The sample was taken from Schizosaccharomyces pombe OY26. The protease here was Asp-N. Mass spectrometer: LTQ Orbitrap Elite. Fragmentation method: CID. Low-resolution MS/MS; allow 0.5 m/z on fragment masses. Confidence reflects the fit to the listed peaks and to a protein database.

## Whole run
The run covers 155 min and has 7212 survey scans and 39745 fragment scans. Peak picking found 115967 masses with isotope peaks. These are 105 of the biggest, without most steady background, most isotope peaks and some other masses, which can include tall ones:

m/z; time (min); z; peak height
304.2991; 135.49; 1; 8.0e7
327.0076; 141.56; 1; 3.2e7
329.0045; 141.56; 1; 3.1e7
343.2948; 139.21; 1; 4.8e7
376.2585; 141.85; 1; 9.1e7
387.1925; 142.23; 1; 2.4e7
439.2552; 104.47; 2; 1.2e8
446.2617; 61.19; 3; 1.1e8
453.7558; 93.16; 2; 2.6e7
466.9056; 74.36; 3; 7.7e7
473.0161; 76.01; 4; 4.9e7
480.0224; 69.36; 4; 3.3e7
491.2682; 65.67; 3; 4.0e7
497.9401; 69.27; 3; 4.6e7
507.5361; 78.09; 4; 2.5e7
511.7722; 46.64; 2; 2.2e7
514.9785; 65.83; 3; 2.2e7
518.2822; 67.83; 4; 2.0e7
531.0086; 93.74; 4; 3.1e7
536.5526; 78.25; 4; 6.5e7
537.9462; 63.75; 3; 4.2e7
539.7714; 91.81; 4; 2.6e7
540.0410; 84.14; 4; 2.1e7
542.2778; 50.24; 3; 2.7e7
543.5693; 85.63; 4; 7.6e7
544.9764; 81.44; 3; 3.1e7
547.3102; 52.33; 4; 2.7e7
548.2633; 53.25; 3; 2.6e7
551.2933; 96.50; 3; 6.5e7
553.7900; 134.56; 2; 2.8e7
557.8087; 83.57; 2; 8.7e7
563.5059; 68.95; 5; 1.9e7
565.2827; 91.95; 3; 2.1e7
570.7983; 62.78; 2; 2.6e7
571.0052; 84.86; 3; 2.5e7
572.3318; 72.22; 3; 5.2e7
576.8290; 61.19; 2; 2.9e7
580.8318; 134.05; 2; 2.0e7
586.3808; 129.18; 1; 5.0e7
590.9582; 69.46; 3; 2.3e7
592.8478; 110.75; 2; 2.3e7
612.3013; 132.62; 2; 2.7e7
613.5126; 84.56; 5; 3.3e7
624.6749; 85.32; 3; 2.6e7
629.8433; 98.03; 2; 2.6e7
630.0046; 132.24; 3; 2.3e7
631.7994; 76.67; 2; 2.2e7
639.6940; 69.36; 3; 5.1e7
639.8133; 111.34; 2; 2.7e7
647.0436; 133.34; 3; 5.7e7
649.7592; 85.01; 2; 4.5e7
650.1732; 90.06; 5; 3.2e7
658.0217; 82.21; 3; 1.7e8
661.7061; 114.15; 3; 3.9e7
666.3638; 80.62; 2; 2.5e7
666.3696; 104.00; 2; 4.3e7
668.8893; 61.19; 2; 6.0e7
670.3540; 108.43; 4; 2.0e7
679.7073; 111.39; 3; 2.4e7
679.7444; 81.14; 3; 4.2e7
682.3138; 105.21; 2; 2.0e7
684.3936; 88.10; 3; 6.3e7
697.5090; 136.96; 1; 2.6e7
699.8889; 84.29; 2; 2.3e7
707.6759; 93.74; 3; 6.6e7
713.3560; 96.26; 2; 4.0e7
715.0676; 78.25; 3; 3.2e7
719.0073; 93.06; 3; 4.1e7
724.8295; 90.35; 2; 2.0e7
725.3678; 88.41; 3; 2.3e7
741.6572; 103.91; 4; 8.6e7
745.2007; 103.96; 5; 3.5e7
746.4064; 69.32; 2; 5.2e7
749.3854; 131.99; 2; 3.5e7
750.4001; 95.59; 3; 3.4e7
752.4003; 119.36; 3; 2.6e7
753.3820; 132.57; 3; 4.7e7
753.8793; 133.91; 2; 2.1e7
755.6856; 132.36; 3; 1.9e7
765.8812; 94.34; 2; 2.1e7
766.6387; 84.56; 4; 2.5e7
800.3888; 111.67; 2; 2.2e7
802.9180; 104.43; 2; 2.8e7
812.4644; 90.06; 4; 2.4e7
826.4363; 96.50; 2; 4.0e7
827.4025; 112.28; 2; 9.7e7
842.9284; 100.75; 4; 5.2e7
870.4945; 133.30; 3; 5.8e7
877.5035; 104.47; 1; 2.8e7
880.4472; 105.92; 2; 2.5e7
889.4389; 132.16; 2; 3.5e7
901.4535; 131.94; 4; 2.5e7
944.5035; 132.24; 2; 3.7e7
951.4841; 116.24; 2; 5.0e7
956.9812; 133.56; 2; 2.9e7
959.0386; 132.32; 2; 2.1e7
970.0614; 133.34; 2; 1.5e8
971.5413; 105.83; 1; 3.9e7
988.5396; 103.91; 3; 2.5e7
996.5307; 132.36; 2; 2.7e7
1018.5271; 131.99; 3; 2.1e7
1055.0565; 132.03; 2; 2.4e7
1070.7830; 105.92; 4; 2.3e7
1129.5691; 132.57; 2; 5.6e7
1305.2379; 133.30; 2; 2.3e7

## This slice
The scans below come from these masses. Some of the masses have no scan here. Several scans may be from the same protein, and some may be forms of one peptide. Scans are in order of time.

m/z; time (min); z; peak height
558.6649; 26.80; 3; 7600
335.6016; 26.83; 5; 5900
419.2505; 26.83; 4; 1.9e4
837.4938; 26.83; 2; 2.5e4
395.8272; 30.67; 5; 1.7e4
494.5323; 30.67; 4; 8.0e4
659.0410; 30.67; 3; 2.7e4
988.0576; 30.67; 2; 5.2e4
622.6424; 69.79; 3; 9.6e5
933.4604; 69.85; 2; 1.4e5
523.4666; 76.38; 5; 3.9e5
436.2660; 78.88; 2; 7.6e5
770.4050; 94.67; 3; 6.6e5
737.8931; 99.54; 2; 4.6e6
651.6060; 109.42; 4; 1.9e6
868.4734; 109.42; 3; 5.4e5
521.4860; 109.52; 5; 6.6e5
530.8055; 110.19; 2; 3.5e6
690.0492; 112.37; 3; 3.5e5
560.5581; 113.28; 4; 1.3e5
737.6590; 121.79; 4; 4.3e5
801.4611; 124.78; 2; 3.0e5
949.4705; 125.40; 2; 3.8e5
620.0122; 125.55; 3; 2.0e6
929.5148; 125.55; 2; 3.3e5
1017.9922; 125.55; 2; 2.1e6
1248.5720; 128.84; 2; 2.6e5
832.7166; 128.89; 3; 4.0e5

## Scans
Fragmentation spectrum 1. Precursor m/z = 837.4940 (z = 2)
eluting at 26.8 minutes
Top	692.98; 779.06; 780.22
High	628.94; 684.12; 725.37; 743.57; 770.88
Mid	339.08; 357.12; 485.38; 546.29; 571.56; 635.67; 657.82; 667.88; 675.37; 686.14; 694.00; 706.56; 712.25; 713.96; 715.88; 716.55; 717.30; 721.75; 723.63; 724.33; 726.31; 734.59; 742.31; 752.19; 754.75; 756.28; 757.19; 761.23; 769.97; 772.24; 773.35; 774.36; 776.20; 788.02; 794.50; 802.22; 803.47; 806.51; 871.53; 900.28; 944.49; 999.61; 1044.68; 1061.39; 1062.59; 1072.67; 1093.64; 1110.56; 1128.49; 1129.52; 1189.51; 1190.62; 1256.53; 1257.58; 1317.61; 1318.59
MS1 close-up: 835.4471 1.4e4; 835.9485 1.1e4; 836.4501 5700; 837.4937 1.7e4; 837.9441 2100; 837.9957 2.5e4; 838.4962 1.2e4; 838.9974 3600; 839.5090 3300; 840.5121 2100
Hits:
  DKLKKEEKEKKTAV, 99%
Protein: Probable peptidyl-prolyl cis-trans isomerase C27F1.06c (SPAC27F1.06c, Q10175)
Assigned peaks: y5+ 546.29, y6+ 675.37, y7+ 803.47, y9+ 1061.39, y10+ 1189.51, y11+ 1317.61, y12++ 715.88, y13++ 780.22, b3+ 357.12, b4+ 485.38, b6+ 742.31, b7+ 871.53, b8+ 999.61, b9+ 1128.49, b10+ 1256.53, b11++ 692.98, b12++ 743.57, b13++ 779.06, y13-H2O++ 770.88, b3-H2O+ 339.08, b6-H2O+ 724.33, b6-NH3+ 725.37, b9-H2O+ 1110.56, b6-NH3+ M+1 726.31, y9+ M+1 1062.59, b9+ M+1 1129.52, b10+ M+1 1257.58, y11+ M+1 1318.59

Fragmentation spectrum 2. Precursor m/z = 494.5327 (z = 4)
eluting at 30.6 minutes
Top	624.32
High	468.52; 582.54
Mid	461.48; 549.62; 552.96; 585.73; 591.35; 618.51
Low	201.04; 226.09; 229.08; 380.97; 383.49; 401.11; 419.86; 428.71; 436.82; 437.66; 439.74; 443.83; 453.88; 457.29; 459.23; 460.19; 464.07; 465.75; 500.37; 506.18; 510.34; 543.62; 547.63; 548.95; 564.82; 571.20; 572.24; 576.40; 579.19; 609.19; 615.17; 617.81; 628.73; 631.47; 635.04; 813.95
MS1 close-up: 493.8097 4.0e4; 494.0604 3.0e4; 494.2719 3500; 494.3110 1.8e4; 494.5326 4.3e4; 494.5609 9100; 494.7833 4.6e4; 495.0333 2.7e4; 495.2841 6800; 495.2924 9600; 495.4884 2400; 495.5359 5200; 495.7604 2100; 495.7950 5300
Hits:
  DKLKKEEKEKKTAVDVS, 90%
Protein: Probable peptidyl-prolyl cis-trans isomerase C27F1.06c (SPAC27F1.06c, Q10175)
Assigned peaks: y6+ 591.35, b16+++ 624.32, a4+ 457.29, y10++ or b14+++ 552.96, b16-NH3+++ or b16-H2O+++ 618.51

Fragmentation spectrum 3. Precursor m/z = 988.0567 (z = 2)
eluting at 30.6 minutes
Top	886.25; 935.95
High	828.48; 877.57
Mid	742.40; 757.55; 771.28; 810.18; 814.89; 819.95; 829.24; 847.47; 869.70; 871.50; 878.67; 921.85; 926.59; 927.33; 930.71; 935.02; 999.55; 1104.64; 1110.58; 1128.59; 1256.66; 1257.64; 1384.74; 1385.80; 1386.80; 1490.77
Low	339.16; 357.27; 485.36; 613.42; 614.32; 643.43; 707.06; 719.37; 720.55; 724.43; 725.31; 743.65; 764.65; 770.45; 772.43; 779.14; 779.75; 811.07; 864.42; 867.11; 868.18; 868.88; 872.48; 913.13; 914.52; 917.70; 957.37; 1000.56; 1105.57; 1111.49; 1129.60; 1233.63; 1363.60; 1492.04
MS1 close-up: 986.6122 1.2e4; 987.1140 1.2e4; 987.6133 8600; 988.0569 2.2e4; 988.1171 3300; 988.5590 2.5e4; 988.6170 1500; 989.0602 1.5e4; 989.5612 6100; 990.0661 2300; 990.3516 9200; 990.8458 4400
Relative to scan 1, the neutral mass is about 301.13 Da heavier. Recurring here: scan 1's b3+, b4+, b6+, b7+, b8+, b9+ and b10+. Moved by the same mass, divided by the ion's charge: that scan's y5+ to 847.47 (y8+ here), y7+ to 1104.64 (y10+ here), y10+ to 1490.77 (y13+ here), y13++ to 930.71 (y16++ here).
Hits:
  DKLKKEEKEKKTAVDVS, 99%
Protein: Probable peptidyl-prolyl cis-trans isomerase C27F1.06c (SPAC27F1.06c, Q10175)
Assigned peaks: y7+ 719.37, y8+ 847.47, y10+ 1104.64, y11+ 1233.63, y13+ 1490.77, y16++ 930.71, b3+ 357.27, b4+ 485.36, b5+ 613.42, b6+ 742.40, b7+ 871.50, b8+ 999.55, b9+ 1128.59, b10+ 1256.66, b11+ 1384.74, b14++ 828.48, b15++ 886.25, b16++ 935.95, b3-H2O+ 339.16, b6-H2O+ 724.43, b9-H2O+ 1110.58, b16-H2O++ 926.59, b14-NH3++ or b14-H2O++ 819.95, b7+ M+1 872.48, b8+ M+1 1000.56, y10+ M+1 1105.57, b9+ M+1 1129.60

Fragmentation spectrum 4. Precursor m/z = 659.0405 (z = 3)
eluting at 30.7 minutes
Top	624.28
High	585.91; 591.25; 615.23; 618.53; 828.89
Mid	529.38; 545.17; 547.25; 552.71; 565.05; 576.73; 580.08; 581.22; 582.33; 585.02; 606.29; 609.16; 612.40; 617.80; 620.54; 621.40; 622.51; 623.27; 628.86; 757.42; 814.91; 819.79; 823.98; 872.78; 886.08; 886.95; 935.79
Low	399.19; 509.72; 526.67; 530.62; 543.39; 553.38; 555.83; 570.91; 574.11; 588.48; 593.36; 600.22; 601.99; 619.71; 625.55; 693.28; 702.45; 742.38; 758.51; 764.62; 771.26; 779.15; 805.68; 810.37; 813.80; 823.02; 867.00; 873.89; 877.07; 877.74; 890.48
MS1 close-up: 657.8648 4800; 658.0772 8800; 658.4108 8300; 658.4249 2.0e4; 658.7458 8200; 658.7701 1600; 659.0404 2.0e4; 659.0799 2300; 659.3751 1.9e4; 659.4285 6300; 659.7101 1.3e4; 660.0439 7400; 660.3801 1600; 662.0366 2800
Same neutral mass as scan 3, at another charge and at about the same time. Recurring here: that scan's b6+, b14++, b15++ and b16++.
Hits:
  DKLKKEEKEKKTAVDVS, 99%
Protein: Probable peptidyl-prolyl cis-trans isomerase C27F1.06c (SPAC27F1.06c, Q10175)
Assigned peaks: y6+ 591.25, y11++ 617.80, b6+ 742.38, b9++ 565.05, b10++ 628.86, b14++ 828.89, b15++ 886.08, b16++ 935.79, b16+++ 624.28, y10++ or b14+++ 552.71

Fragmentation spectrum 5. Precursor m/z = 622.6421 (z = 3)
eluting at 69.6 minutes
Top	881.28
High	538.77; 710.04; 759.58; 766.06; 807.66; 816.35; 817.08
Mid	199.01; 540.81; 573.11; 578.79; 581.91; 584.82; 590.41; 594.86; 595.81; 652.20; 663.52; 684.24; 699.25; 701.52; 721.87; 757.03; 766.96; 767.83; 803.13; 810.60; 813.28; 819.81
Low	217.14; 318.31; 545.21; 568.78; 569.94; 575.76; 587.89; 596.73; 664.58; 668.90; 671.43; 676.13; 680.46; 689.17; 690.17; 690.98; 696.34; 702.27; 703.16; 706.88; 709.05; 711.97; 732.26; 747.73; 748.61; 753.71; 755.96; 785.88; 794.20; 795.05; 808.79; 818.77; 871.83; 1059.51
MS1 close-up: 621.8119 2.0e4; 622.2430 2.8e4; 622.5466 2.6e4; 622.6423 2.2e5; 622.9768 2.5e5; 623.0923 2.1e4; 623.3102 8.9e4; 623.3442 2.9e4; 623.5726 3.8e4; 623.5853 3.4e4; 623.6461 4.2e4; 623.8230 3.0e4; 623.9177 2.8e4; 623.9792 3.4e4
Hits:
  DINETKKGGPFTEITES, 90%
Protein: Saccharopine dehydrogenase [NAD(+), L-lysine-forming] (lys3, Q09694)
Assigned peaks: y15++ 819.81, b5+ 573.11, b14++ 766.06, b15++ 816.35, b16++ 881.28, y15-H2O++ 810.60, b15-H2O++ 807.66, b15-H2O+++ 538.77, y16-NH3+++ or y16-H2O+++ 578.79

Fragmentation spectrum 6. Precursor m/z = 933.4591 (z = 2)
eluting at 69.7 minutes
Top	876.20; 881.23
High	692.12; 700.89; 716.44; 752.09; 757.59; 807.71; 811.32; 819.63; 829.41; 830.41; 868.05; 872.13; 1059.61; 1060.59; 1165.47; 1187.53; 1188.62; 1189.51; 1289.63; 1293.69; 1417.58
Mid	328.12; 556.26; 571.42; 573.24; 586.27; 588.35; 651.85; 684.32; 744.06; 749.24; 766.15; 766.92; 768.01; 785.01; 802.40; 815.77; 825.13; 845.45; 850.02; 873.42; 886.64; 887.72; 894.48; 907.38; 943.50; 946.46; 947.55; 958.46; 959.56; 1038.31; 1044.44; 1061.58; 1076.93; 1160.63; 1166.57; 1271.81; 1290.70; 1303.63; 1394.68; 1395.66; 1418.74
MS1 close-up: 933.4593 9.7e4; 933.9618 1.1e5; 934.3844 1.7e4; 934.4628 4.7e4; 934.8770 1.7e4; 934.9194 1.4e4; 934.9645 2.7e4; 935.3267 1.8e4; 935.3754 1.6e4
Hits:
  DINETKKGGPFTEITES, 99%
Protein: Saccharopine dehydrogenase [NAD(+), L-lysine-forming] (lys3, Q09694)
Assigned peaks: y11+ 1165.47, y12+ 1293.69, y13+ 1394.68, y15++ 819.63, y16++ 876.20, b5+ 573.24, b7+ 829.41, b9+ 943.50, b11+ 1187.53, b13+ 1417.58, b6-NH3+ 684.32, b7-H2O+ 811.32, y11+ M+1 1166.57, y13+ M+1 1395.66, b13+ M+1 1418.74

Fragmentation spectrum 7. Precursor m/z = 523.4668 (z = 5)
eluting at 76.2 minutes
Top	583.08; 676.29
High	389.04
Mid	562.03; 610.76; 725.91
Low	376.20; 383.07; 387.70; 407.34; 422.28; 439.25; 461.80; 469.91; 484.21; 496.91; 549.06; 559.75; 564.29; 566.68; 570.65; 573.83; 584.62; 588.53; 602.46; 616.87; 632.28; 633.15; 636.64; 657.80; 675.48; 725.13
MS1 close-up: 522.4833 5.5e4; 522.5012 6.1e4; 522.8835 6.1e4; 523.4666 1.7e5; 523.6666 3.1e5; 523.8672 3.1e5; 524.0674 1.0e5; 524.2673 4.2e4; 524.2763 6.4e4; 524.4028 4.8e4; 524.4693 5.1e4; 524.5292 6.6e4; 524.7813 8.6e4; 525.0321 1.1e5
Hits:
  DKEFERLGFPMVPEGSWRHAPK, 60%
Protein: Saccharopine dehydrogenase [NAD(+), L-lysine-forming] (lys3, Q09694), if the peptide is right
Assigned peaks: y8++ 469.91, y10++ 583.08, b9++ 562.03, b10++ 610.76, b11++ 676.29

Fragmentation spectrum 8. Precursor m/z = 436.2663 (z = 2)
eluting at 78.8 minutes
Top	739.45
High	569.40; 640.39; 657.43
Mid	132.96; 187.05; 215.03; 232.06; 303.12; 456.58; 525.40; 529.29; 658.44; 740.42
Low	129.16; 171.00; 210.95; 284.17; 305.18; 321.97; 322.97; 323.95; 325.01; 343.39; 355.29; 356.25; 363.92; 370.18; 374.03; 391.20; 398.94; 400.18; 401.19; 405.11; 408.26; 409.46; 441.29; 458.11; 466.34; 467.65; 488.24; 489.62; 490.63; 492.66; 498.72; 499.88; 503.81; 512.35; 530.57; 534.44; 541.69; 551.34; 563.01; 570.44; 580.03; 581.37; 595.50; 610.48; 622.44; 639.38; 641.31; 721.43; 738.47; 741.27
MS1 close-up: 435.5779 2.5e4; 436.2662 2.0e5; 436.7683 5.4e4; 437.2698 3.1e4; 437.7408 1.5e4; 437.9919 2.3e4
Hits:
  DVKLLAVN, 99%
Protein: Probable peptidyl-prolyl cis-trans isomerase C27F1.06c (SPAC27F1.06c, Q10175)
Assigned peaks: y1+ 132.96, y2+ 232.06, y3+ 303.12, y5+ 529.29, y6+ 657.43, b2+ 215.03, b5+ 569.40, b6+ 640.39, b7+ 739.45, b7-H2O+ 721.43, a2+ 187.05, b5+ M+1 570.44, b6+ M+1 641.31, y6+ M+1 658.44, b7+ M+1 740.42

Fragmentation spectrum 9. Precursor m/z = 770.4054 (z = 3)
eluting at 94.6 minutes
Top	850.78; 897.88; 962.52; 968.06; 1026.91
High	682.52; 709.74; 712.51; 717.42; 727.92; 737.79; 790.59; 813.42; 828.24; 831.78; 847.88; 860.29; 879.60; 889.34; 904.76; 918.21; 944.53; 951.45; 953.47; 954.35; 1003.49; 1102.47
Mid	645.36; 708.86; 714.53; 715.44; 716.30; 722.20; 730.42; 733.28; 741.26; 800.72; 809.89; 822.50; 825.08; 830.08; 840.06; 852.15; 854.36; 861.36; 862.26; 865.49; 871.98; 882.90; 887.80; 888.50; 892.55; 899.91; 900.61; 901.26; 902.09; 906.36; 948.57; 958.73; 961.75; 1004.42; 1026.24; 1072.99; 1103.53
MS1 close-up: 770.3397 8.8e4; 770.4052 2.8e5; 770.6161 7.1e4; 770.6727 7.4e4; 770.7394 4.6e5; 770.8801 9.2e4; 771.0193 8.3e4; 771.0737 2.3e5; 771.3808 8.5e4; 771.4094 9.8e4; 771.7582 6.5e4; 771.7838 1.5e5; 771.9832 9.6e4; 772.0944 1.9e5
Hits:
  [Acetyl]-SKEETLYSVKVDQERVPLF, 95%
Protein: Probable peptidyl-prolyl cis-trans isomerase C27F1.06c (SPAC27F1.06c, Q10175)
Assigned peaks: y7+ 888.50, y8+ 1003.49, y9+ 1102.47, y12++ 708.86, y13++ 790.59, y15++ 897.88, y17++ 1026.91, b6+ 730.42, b14++ 840.06, b15++ 918.21, y8+ M+1 1004.42, y9+ M+1 1103.53

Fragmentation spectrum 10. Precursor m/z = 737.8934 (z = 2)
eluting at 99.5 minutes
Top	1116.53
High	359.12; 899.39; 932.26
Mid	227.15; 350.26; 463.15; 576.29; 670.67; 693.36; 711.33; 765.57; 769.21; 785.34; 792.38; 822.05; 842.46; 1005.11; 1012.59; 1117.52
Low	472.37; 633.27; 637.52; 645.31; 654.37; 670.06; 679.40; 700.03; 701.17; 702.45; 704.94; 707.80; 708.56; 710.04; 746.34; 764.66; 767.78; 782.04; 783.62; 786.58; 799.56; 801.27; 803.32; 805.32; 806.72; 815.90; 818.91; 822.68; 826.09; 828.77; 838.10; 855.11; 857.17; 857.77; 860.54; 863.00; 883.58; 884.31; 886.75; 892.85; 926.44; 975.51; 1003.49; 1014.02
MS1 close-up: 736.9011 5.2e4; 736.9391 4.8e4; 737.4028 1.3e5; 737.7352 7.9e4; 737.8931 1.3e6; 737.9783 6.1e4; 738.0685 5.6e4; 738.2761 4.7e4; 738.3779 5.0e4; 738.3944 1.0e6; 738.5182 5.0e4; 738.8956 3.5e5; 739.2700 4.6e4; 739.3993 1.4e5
Hits:
  DAYIIGLKELPEN, 99%
Protein: Saccharopine dehydrogenase [NAD(+), L-lysine-forming] (lys3, Q09694)
Assigned peaks: y3+ 359.12, y7+ 842.46, y8+ 899.39, y9+ 1012.59, b4+ 463.15, b5+ 576.29, b6+ 633.27, b7+ 746.34, b9+ 1003.49, b10+ 1116.53, y6-H2O+ 711.33, a9+ 975.51, b10+ M+1 1117.52

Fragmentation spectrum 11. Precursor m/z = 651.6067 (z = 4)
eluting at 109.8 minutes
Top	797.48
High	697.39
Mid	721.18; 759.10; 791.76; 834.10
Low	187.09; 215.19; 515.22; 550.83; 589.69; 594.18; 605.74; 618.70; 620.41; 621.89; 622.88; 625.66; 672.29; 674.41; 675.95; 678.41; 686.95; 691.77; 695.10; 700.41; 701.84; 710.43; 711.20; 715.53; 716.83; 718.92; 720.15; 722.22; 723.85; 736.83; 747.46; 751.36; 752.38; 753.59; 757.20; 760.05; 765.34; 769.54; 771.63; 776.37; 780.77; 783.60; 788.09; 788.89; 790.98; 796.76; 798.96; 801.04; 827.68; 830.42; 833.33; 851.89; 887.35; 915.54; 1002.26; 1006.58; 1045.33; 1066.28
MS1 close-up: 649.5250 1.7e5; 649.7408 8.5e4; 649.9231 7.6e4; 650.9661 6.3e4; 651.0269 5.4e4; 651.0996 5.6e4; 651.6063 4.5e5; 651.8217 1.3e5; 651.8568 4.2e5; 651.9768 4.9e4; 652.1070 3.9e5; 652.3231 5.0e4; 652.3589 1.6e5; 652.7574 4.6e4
Hits:
  DVDNAPVWVRAKKLYETMVQKL, 90%
Protein: Saccharopine dehydrogenase [NAD(+), L-lysine-forming] (lys3, Q09694)
Assigned peaks: y17++ 1045.33, y17+++ 697.39, y18+++ 721.18, y19+++ 759.10

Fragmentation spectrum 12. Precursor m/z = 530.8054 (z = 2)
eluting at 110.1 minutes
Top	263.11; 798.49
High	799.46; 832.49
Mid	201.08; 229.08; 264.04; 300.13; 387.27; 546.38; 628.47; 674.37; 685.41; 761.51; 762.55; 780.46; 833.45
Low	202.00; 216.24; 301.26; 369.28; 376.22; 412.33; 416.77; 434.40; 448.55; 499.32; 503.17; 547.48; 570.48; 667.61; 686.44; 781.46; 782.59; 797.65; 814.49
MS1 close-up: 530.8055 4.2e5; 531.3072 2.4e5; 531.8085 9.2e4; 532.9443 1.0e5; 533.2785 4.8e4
Hits:
  DLASKIGIPF, 99%
Protein: Saccharopine dehydrogenase [NAD(+), L-lysine-forming] (lys3, Q09694)
Assigned peaks: y2+ 263.11, y3+ 376.22, y5+ 546.38, y6+ 674.37, y7+ 761.51, y8+ 832.49, b2+ 229.08, b3+ 300.13, b4+ 387.27, b6+ 628.47, b7+ 685.41, b8+ 798.49, y8-H2O+ 814.49, b8-H2O+ 780.46, a2+ 201.08, y5+ M+1 547.48, b7+ M+1 686.44, y7+ M+1 762.55, b8+ M+1 799.46, y8+ M+1 833.45

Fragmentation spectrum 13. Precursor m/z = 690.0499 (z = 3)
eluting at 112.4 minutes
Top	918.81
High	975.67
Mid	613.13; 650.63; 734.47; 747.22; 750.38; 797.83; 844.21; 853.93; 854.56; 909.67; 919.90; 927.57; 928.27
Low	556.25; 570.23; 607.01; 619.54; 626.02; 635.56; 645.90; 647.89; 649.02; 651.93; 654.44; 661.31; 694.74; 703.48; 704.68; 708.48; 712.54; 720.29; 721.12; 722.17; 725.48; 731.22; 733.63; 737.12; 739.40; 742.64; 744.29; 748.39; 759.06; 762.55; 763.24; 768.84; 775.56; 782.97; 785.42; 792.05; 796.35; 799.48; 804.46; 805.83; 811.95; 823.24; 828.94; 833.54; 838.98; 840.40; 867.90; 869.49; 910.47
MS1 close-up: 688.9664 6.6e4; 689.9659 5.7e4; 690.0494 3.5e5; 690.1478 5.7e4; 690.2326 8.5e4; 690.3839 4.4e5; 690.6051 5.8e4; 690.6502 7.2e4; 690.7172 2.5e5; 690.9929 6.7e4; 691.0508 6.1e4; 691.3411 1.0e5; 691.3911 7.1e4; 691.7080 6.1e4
Hits:
  DVFVGKLIHTPSLGELEIT, 99%
Protein: Probable guanine deaminase (SPCC1672.03c, O14057)
Assigned peaks: y6+ 661.31, b15++ 797.83, b17++ 918.81, b18+++ 650.63

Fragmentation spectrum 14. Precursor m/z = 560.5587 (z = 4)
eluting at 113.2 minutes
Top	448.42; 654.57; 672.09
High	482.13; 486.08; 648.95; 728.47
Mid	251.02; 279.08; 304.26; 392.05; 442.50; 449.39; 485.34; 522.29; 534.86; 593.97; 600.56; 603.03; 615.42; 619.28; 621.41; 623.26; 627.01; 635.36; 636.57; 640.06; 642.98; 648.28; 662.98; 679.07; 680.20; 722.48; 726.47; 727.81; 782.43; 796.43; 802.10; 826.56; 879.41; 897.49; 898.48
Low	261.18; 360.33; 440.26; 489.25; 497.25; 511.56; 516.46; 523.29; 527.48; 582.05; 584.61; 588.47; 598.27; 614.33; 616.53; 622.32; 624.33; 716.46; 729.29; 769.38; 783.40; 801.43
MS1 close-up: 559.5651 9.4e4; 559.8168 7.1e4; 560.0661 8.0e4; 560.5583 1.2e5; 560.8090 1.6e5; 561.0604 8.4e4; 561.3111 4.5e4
Hits:
  DYYKLLTPQTILAHAIHLE, 99%
Protein: Probable guanine deaminase (SPCC1672.03c, O14057)
Assigned peaks: y11++ 623.26, y12++ 672.09, y12+++ 448.42, y13++ 722.48, y13+++ 482.13, y17+++ 654.57, b2+ 279.08, b6+ 796.43, b7+ 897.49, y12-H2O++ 662.98, y15-H2O++ 826.56, a2+ 251.02, b7+ M+1 898.48

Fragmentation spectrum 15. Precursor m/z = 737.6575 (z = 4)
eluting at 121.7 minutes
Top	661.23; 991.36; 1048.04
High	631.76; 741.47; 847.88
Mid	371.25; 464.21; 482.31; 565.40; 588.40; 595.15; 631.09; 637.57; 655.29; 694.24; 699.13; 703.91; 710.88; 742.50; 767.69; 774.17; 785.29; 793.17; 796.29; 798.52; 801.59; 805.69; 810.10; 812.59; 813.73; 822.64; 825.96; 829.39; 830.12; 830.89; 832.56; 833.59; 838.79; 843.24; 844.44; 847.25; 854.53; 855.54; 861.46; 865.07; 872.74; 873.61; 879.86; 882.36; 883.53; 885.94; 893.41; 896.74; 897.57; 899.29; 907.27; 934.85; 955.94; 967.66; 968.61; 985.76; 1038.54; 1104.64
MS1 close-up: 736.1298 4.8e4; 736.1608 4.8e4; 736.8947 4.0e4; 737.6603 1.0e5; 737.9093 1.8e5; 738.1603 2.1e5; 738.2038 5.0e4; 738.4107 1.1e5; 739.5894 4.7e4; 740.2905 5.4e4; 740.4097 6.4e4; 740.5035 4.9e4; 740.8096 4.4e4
Hits:
  DHLPTLLPRESSEAFSEALIPSLLALK, 99%
Protein: Saccharopine dehydrogenase [NAD(+), L-lysine-forming] (lys3, Q09694)
Assigned peaks: y7+ 741.47, y7++ 371.25, y8+ 854.53, y9+ 967.66, y15++ 801.59, b14++ 774.17, b15++ 847.88, b15+++ 565.40, b17++ 955.94, b17+++ 637.57, b18++ 991.36, b18+++ 661.23, y7+ M+1 742.50

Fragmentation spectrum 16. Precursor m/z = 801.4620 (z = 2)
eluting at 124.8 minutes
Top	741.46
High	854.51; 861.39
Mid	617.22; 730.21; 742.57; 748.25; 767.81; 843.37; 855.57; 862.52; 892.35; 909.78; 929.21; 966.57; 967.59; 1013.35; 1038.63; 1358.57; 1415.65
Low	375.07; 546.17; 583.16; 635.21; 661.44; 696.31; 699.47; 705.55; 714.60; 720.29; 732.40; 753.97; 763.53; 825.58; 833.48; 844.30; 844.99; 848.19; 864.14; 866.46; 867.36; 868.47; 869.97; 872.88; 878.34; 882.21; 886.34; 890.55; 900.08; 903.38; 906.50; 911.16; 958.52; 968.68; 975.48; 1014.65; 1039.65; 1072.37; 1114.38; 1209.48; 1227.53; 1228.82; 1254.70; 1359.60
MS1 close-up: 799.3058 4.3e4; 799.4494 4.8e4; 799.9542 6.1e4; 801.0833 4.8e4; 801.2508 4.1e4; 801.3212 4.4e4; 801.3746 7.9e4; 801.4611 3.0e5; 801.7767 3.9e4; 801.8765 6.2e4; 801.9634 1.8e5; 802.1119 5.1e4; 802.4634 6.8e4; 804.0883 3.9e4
Relative to scan 15, the neutral mass is about 1345.69 Da lighter. Recurring here: that scan's y7+, y8+ and y9+.
Hits:
  EAFSEALIPSLLALK, 90%
Protein: Saccharopine dehydrogenase [NAD(+), L-lysine-forming] (lys3, Q09694)
Assigned peaks: y7+ 741.46, y8+ 854.51, y9+ 967.59, y10+ 1038.63, y12+ 1254.70, b6+ 635.21, b7+ 748.25, b8+ 861.39, b9+ 958.52, b5-H2O+ 546.17, b6-H2O+ 617.22, b7-H2O+ 730.21, b8-H2O+ 843.37, a7+ 720.29, y7+ M+1 742.57, b8-H2O+ M+1 844.30, y8+ M+1 855.57, b8+ M+1 862.52, y9+ M+1 968.68, y10+ M+1 1039.65

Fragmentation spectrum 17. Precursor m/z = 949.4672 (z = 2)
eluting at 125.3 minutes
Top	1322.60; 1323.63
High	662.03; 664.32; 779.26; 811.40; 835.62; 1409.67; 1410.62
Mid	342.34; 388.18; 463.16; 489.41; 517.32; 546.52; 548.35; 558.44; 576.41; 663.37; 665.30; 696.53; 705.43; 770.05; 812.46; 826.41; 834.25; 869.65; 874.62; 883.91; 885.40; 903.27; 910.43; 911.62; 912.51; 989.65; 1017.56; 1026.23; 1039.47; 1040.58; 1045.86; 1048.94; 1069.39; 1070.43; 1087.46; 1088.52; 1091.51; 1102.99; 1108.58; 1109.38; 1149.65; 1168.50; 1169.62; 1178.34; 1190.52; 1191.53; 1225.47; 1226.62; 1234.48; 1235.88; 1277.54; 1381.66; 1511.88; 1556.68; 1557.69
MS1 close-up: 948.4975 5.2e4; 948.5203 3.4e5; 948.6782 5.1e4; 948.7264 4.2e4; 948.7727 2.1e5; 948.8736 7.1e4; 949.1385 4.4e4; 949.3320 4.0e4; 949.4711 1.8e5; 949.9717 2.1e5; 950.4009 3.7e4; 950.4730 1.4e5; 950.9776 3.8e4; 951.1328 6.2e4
Hits:
  DIIFSPGEEVFFERVGG, 99%
Protein: Probable peptidyl-prolyl cis-trans isomerase C27F1.06c (SPAC27F1.06c, Q10175)
Assigned peaks: y4+ 388.18, y5+ 517.32, y6+ 664.32, y7+ 811.40, y8+ 910.43, y9+ 1039.47, y10+ 1168.50, y11+ 1225.47, y12+ 1322.60, y12++ 662.03, y13+ 1409.67, y13++ 705.43, y14+ 1556.68, y15++ 835.62, b3+ 342.34, b4+ 489.41, b10+ 1087.46, b11+ 1234.48, b12+ 1381.66, y13-H2O++ 696.53, y14-H2O++ 770.05, y15-H2O++ 826.41, b10-H2O+ 1069.39, b10-NH3+ 1070.43, a5+ 548.35, y6+ M+1 665.30, y7+ M+1 812.46, y8+ M+1 911.62, y9+ M+1 1040.58, y11+ M+1 1226.62, y12+ M+1 1323.63, y13+ M+1 1410.62, y14+ M+1 1557.69

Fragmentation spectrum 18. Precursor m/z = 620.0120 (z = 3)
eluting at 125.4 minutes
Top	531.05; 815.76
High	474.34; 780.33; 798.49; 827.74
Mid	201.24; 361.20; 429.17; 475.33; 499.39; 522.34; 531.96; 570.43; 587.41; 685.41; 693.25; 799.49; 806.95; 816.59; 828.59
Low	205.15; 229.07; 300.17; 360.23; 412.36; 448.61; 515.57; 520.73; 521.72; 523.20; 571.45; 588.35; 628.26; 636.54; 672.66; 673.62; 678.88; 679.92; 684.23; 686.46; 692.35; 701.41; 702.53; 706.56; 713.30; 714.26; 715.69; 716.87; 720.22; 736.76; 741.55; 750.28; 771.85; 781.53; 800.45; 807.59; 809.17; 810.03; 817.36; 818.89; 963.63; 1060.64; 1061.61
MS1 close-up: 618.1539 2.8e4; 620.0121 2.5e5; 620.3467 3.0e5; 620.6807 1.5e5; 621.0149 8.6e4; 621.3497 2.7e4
Relative to scan 12, this peptide measures about 797.42 Da heavier. The peaks in common include that scan's b2+, b3+, b7+ and b8+. Shifted by that mass: scan 12's y2+ to 1060.64 (y8+ here).
Hits:
  DLASKIGIPFDNILRW, 99%
Protein: Saccharopine dehydrogenase [NAD(+), L-lysine-forming] (lys3, Q09694)
Assigned peaks: y1+ 205.15, y2+ 361.20, y3+ 474.34, y4+ 587.41, y5+ 701.41, y8+ 1060.64, y8++ 531.05, y13++ 780.33, y14++ 815.76, b2+ 229.07, b3+ 300.17, b7+ 685.41, b8+ 798.49, b12++ 636.54, b13++ 693.25, b15++ 827.74, a2+ 201.24, y14-NH3++ or y14-H2O++ 806.95, y3+ M+1 475.33, y4+ M+1 588.35, b7+ M+1 686.46, b8+ M+1 799.49, y8+ M+1 1061.61

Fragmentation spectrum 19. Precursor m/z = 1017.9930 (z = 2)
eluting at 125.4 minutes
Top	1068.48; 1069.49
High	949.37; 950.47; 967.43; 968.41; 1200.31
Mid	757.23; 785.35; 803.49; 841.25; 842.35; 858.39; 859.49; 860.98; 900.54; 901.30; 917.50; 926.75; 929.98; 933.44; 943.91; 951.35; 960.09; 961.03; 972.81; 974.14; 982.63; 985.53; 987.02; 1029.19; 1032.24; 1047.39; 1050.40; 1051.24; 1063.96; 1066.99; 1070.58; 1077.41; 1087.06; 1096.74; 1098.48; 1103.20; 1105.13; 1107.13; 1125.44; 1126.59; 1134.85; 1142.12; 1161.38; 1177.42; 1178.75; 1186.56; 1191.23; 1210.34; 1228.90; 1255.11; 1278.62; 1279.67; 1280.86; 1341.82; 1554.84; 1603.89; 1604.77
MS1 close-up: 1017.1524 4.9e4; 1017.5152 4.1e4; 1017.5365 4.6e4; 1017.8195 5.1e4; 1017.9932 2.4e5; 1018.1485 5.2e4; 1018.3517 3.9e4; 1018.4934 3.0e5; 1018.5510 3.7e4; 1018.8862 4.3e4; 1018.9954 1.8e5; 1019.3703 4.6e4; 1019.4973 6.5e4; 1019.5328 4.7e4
Hits:
  DTTNPNNPIPIYNVNTTF, 60%
Protein: Saccharopine dehydrogenase [NAD(+), L-lysine-forming] (lys3, Q09694), if the peptide is right
Assigned peaks: y7+ 858.39, y9+ 1068.48, y11+ 1278.62, y14+ 1603.89, b7+ 757.23, b9+ 967.43, b11+ 1177.42, y7-NH3+ 841.25, y9-H2O+ 1050.40, b9-H2O+ 949.37, b9-NH3+ 950.47, b10-NH3+ 1047.39, y7+ M+1 859.49, b9-NH3+ M+1 951.35, b9+ M+1 968.41, y9+ M+1 1069.49, y11+ M+1 1279.67

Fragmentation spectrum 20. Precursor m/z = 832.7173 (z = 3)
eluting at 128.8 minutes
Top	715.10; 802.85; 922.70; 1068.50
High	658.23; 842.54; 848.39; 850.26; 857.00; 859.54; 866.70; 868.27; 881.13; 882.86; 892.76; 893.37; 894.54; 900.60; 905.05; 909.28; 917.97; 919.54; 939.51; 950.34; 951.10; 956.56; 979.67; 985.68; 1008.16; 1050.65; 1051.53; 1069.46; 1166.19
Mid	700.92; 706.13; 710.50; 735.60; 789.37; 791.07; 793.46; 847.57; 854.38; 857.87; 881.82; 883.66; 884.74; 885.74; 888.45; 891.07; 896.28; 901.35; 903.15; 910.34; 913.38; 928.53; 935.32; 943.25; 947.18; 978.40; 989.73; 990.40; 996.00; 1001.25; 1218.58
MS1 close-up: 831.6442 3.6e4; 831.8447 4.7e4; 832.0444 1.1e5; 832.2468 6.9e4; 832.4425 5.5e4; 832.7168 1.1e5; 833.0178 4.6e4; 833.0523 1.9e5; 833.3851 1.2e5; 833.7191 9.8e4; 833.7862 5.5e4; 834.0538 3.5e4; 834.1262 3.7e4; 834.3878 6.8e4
Hits:
  DVSC[Carbamidomethyl]DTTNPNNPIPIYNVNTTF, 60%
Protein: Saccharopine dehydrogenase [NAD(+), L-lysine-forming] (lys3, Q09694), if the peptide is right
Assigned peaks: y9+ 1068.50, b8+ 893.37, b9+ 990.40, b11+ 1218.58, b12++ 658.23, b13++ 715.10, b18++ 1008.16, b21++ 1166.19, y9+ M+1 1069.46

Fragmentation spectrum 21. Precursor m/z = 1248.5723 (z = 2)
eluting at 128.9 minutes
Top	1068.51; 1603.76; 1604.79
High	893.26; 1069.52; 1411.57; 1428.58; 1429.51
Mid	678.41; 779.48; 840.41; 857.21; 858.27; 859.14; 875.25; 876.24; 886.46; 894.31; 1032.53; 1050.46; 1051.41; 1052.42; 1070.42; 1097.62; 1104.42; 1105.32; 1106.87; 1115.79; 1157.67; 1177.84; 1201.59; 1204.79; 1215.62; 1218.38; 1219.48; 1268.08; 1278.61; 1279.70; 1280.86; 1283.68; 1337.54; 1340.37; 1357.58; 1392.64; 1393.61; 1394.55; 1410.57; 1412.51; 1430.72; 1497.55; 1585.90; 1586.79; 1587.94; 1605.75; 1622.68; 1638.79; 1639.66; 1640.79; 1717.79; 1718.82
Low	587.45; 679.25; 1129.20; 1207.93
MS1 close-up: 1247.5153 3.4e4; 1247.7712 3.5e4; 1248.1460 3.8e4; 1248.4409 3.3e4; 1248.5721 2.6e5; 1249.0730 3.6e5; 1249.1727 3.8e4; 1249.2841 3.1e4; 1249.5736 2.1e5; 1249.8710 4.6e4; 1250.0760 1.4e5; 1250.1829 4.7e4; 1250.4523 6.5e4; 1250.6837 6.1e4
Hits:
  DVSC[Carbamidomethyl]DTTNPNNPIPIYNVNTTF, 90%
Protein: Saccharopine dehydrogenase [NAD(+), L-lysine-forming] (lys3, Q09694)
Assigned peaks: y7+ 858.27, y9+ 1068.51, y11+ 1278.61, y12+ 1392.64, y14+ 1603.76, y15+ 1717.79, b8+ 893.26, b10+ 1104.42, b11+ 1218.38, b13+ 1428.58, b15+ 1638.79, y7-H2O+ 840.41, y9-H2O+ 1050.46, y9-NH3+ 1051.41, b8-H2O+ 875.25, b13-H2O+ 1410.57, b13-NH3+ 1411.57, a14+ 1497.55, y7+ M+1 859.14, b8+ M+1 894.31, y9-NH3+ M+1 1052.42, y9+ M+1 1069.52, b10+ M+1 1105.32, y11+ M+1 1279.70, y12+ M+1 1393.61, b13-NH3+ M+1 1412.51, b13+ M+1 1429.51, y14+ M+1 1604.79, b15+ M+1 1639.66, y15+ M+1 1718.82

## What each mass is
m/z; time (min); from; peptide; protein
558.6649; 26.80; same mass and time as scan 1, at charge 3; DKLKKEEKEKKTAV; SPAC27F1.06c
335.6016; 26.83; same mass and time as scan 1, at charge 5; DKLKKEEKEKKTAV; SPAC27F1.06c
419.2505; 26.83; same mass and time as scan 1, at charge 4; DKLKKEEKEKKTAV; SPAC27F1.06c
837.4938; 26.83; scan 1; DKLKKEEKEKKTAV; SPAC27F1.06c
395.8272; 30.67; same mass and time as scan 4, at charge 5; DKLKKEEKEKKTAVDVS; SPAC27F1.06c
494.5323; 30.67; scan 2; DKLKKEEKEKKTAVDVS; SPAC27F1.06c
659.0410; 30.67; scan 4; DKLKKEEKEKKTAVDVS; SPAC27F1.06c
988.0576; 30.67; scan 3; DKLKKEEKEKKTAVDVS; SPAC27F1.06c
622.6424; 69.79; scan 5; DINETKKGGPFTEITES; lys3
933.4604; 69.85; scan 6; DINETKKGGPFTEITES; lys3
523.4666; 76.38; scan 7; DKEFERLGFPMVPEGSWRHAPK (uncertain); lys3, if the peptide is right
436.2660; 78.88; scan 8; DVKLLAVN; SPAC27F1.06c
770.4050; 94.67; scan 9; [Acetyl]-SKEETLYSVKVDQERVPLF; SPAC27F1.06c
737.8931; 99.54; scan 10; DAYIIGLKELPEN; lys3
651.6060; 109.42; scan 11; DVDNAPVWVRAKKLYETMVQKL; lys3
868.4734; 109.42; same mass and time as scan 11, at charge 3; DVDNAPVWVRAKKLYETMVQKL; lys3
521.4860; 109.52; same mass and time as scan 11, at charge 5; DVDNAPVWVRAKKLYETMVQKL; lys3
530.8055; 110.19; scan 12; DLASKIGIPF; lys3
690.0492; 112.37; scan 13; DVFVGKLIHTPSLGELEIT; SPCC1672.03c
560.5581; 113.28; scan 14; DYYKLLTPQTILAHAIHLE; SPCC1672.03c
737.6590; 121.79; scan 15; DHLPTLLPRESSEAFSEALIPSLLALK; lys3
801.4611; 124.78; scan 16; EAFSEALIPSLLALK; lys3
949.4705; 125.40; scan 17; DIIFSPGEEVFFERVGG; SPAC27F1.06c
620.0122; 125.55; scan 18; DLASKIGIPFDNILRW; lys3
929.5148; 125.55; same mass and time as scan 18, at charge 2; DLASKIGIPFDNILRW; lys3
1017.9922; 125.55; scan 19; DTTNPNNPIPIYNVNTTF (uncertain); lys3, if the peptide is right
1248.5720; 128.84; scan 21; DVSC[Carbamidomethyl]DTTNPNNPIPIYNVNTTF; lys3
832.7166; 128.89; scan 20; DVSC[Carbamidomethyl]DTTNPNNPIPIYNVNTTF (uncertain); lys3, if the peptide is right

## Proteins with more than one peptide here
- Scans 1, 2, 3, 4, 8, 9 and 17: 5 peptides of Probable peptidyl-prolyl cis-trans isomerase C27F1.06c (SPAC27F1.06c, Q10175). These scans cover residues 2-20, 95-111, 206-222 and 355-362 of its 362 residues.
- Scans 5, 6, 10, 11, 12, 15, 16, 18 and 21: 8 peptides of Saccharopine dehydrogenase [NAD(+), L-lysine-forming] (lys3, Q09694). These scans cover residues 70-82, 211-243, 277-298 and 320-368 of its 368 residues. Scans 7, 19 and 20 may belong here too.
- Scans 13 and 14: 2 peptides of Probable guanine deaminase (SPCC1672.03c, O14057). These scans cover residues 7-25 and 265-283 of its 527 residues.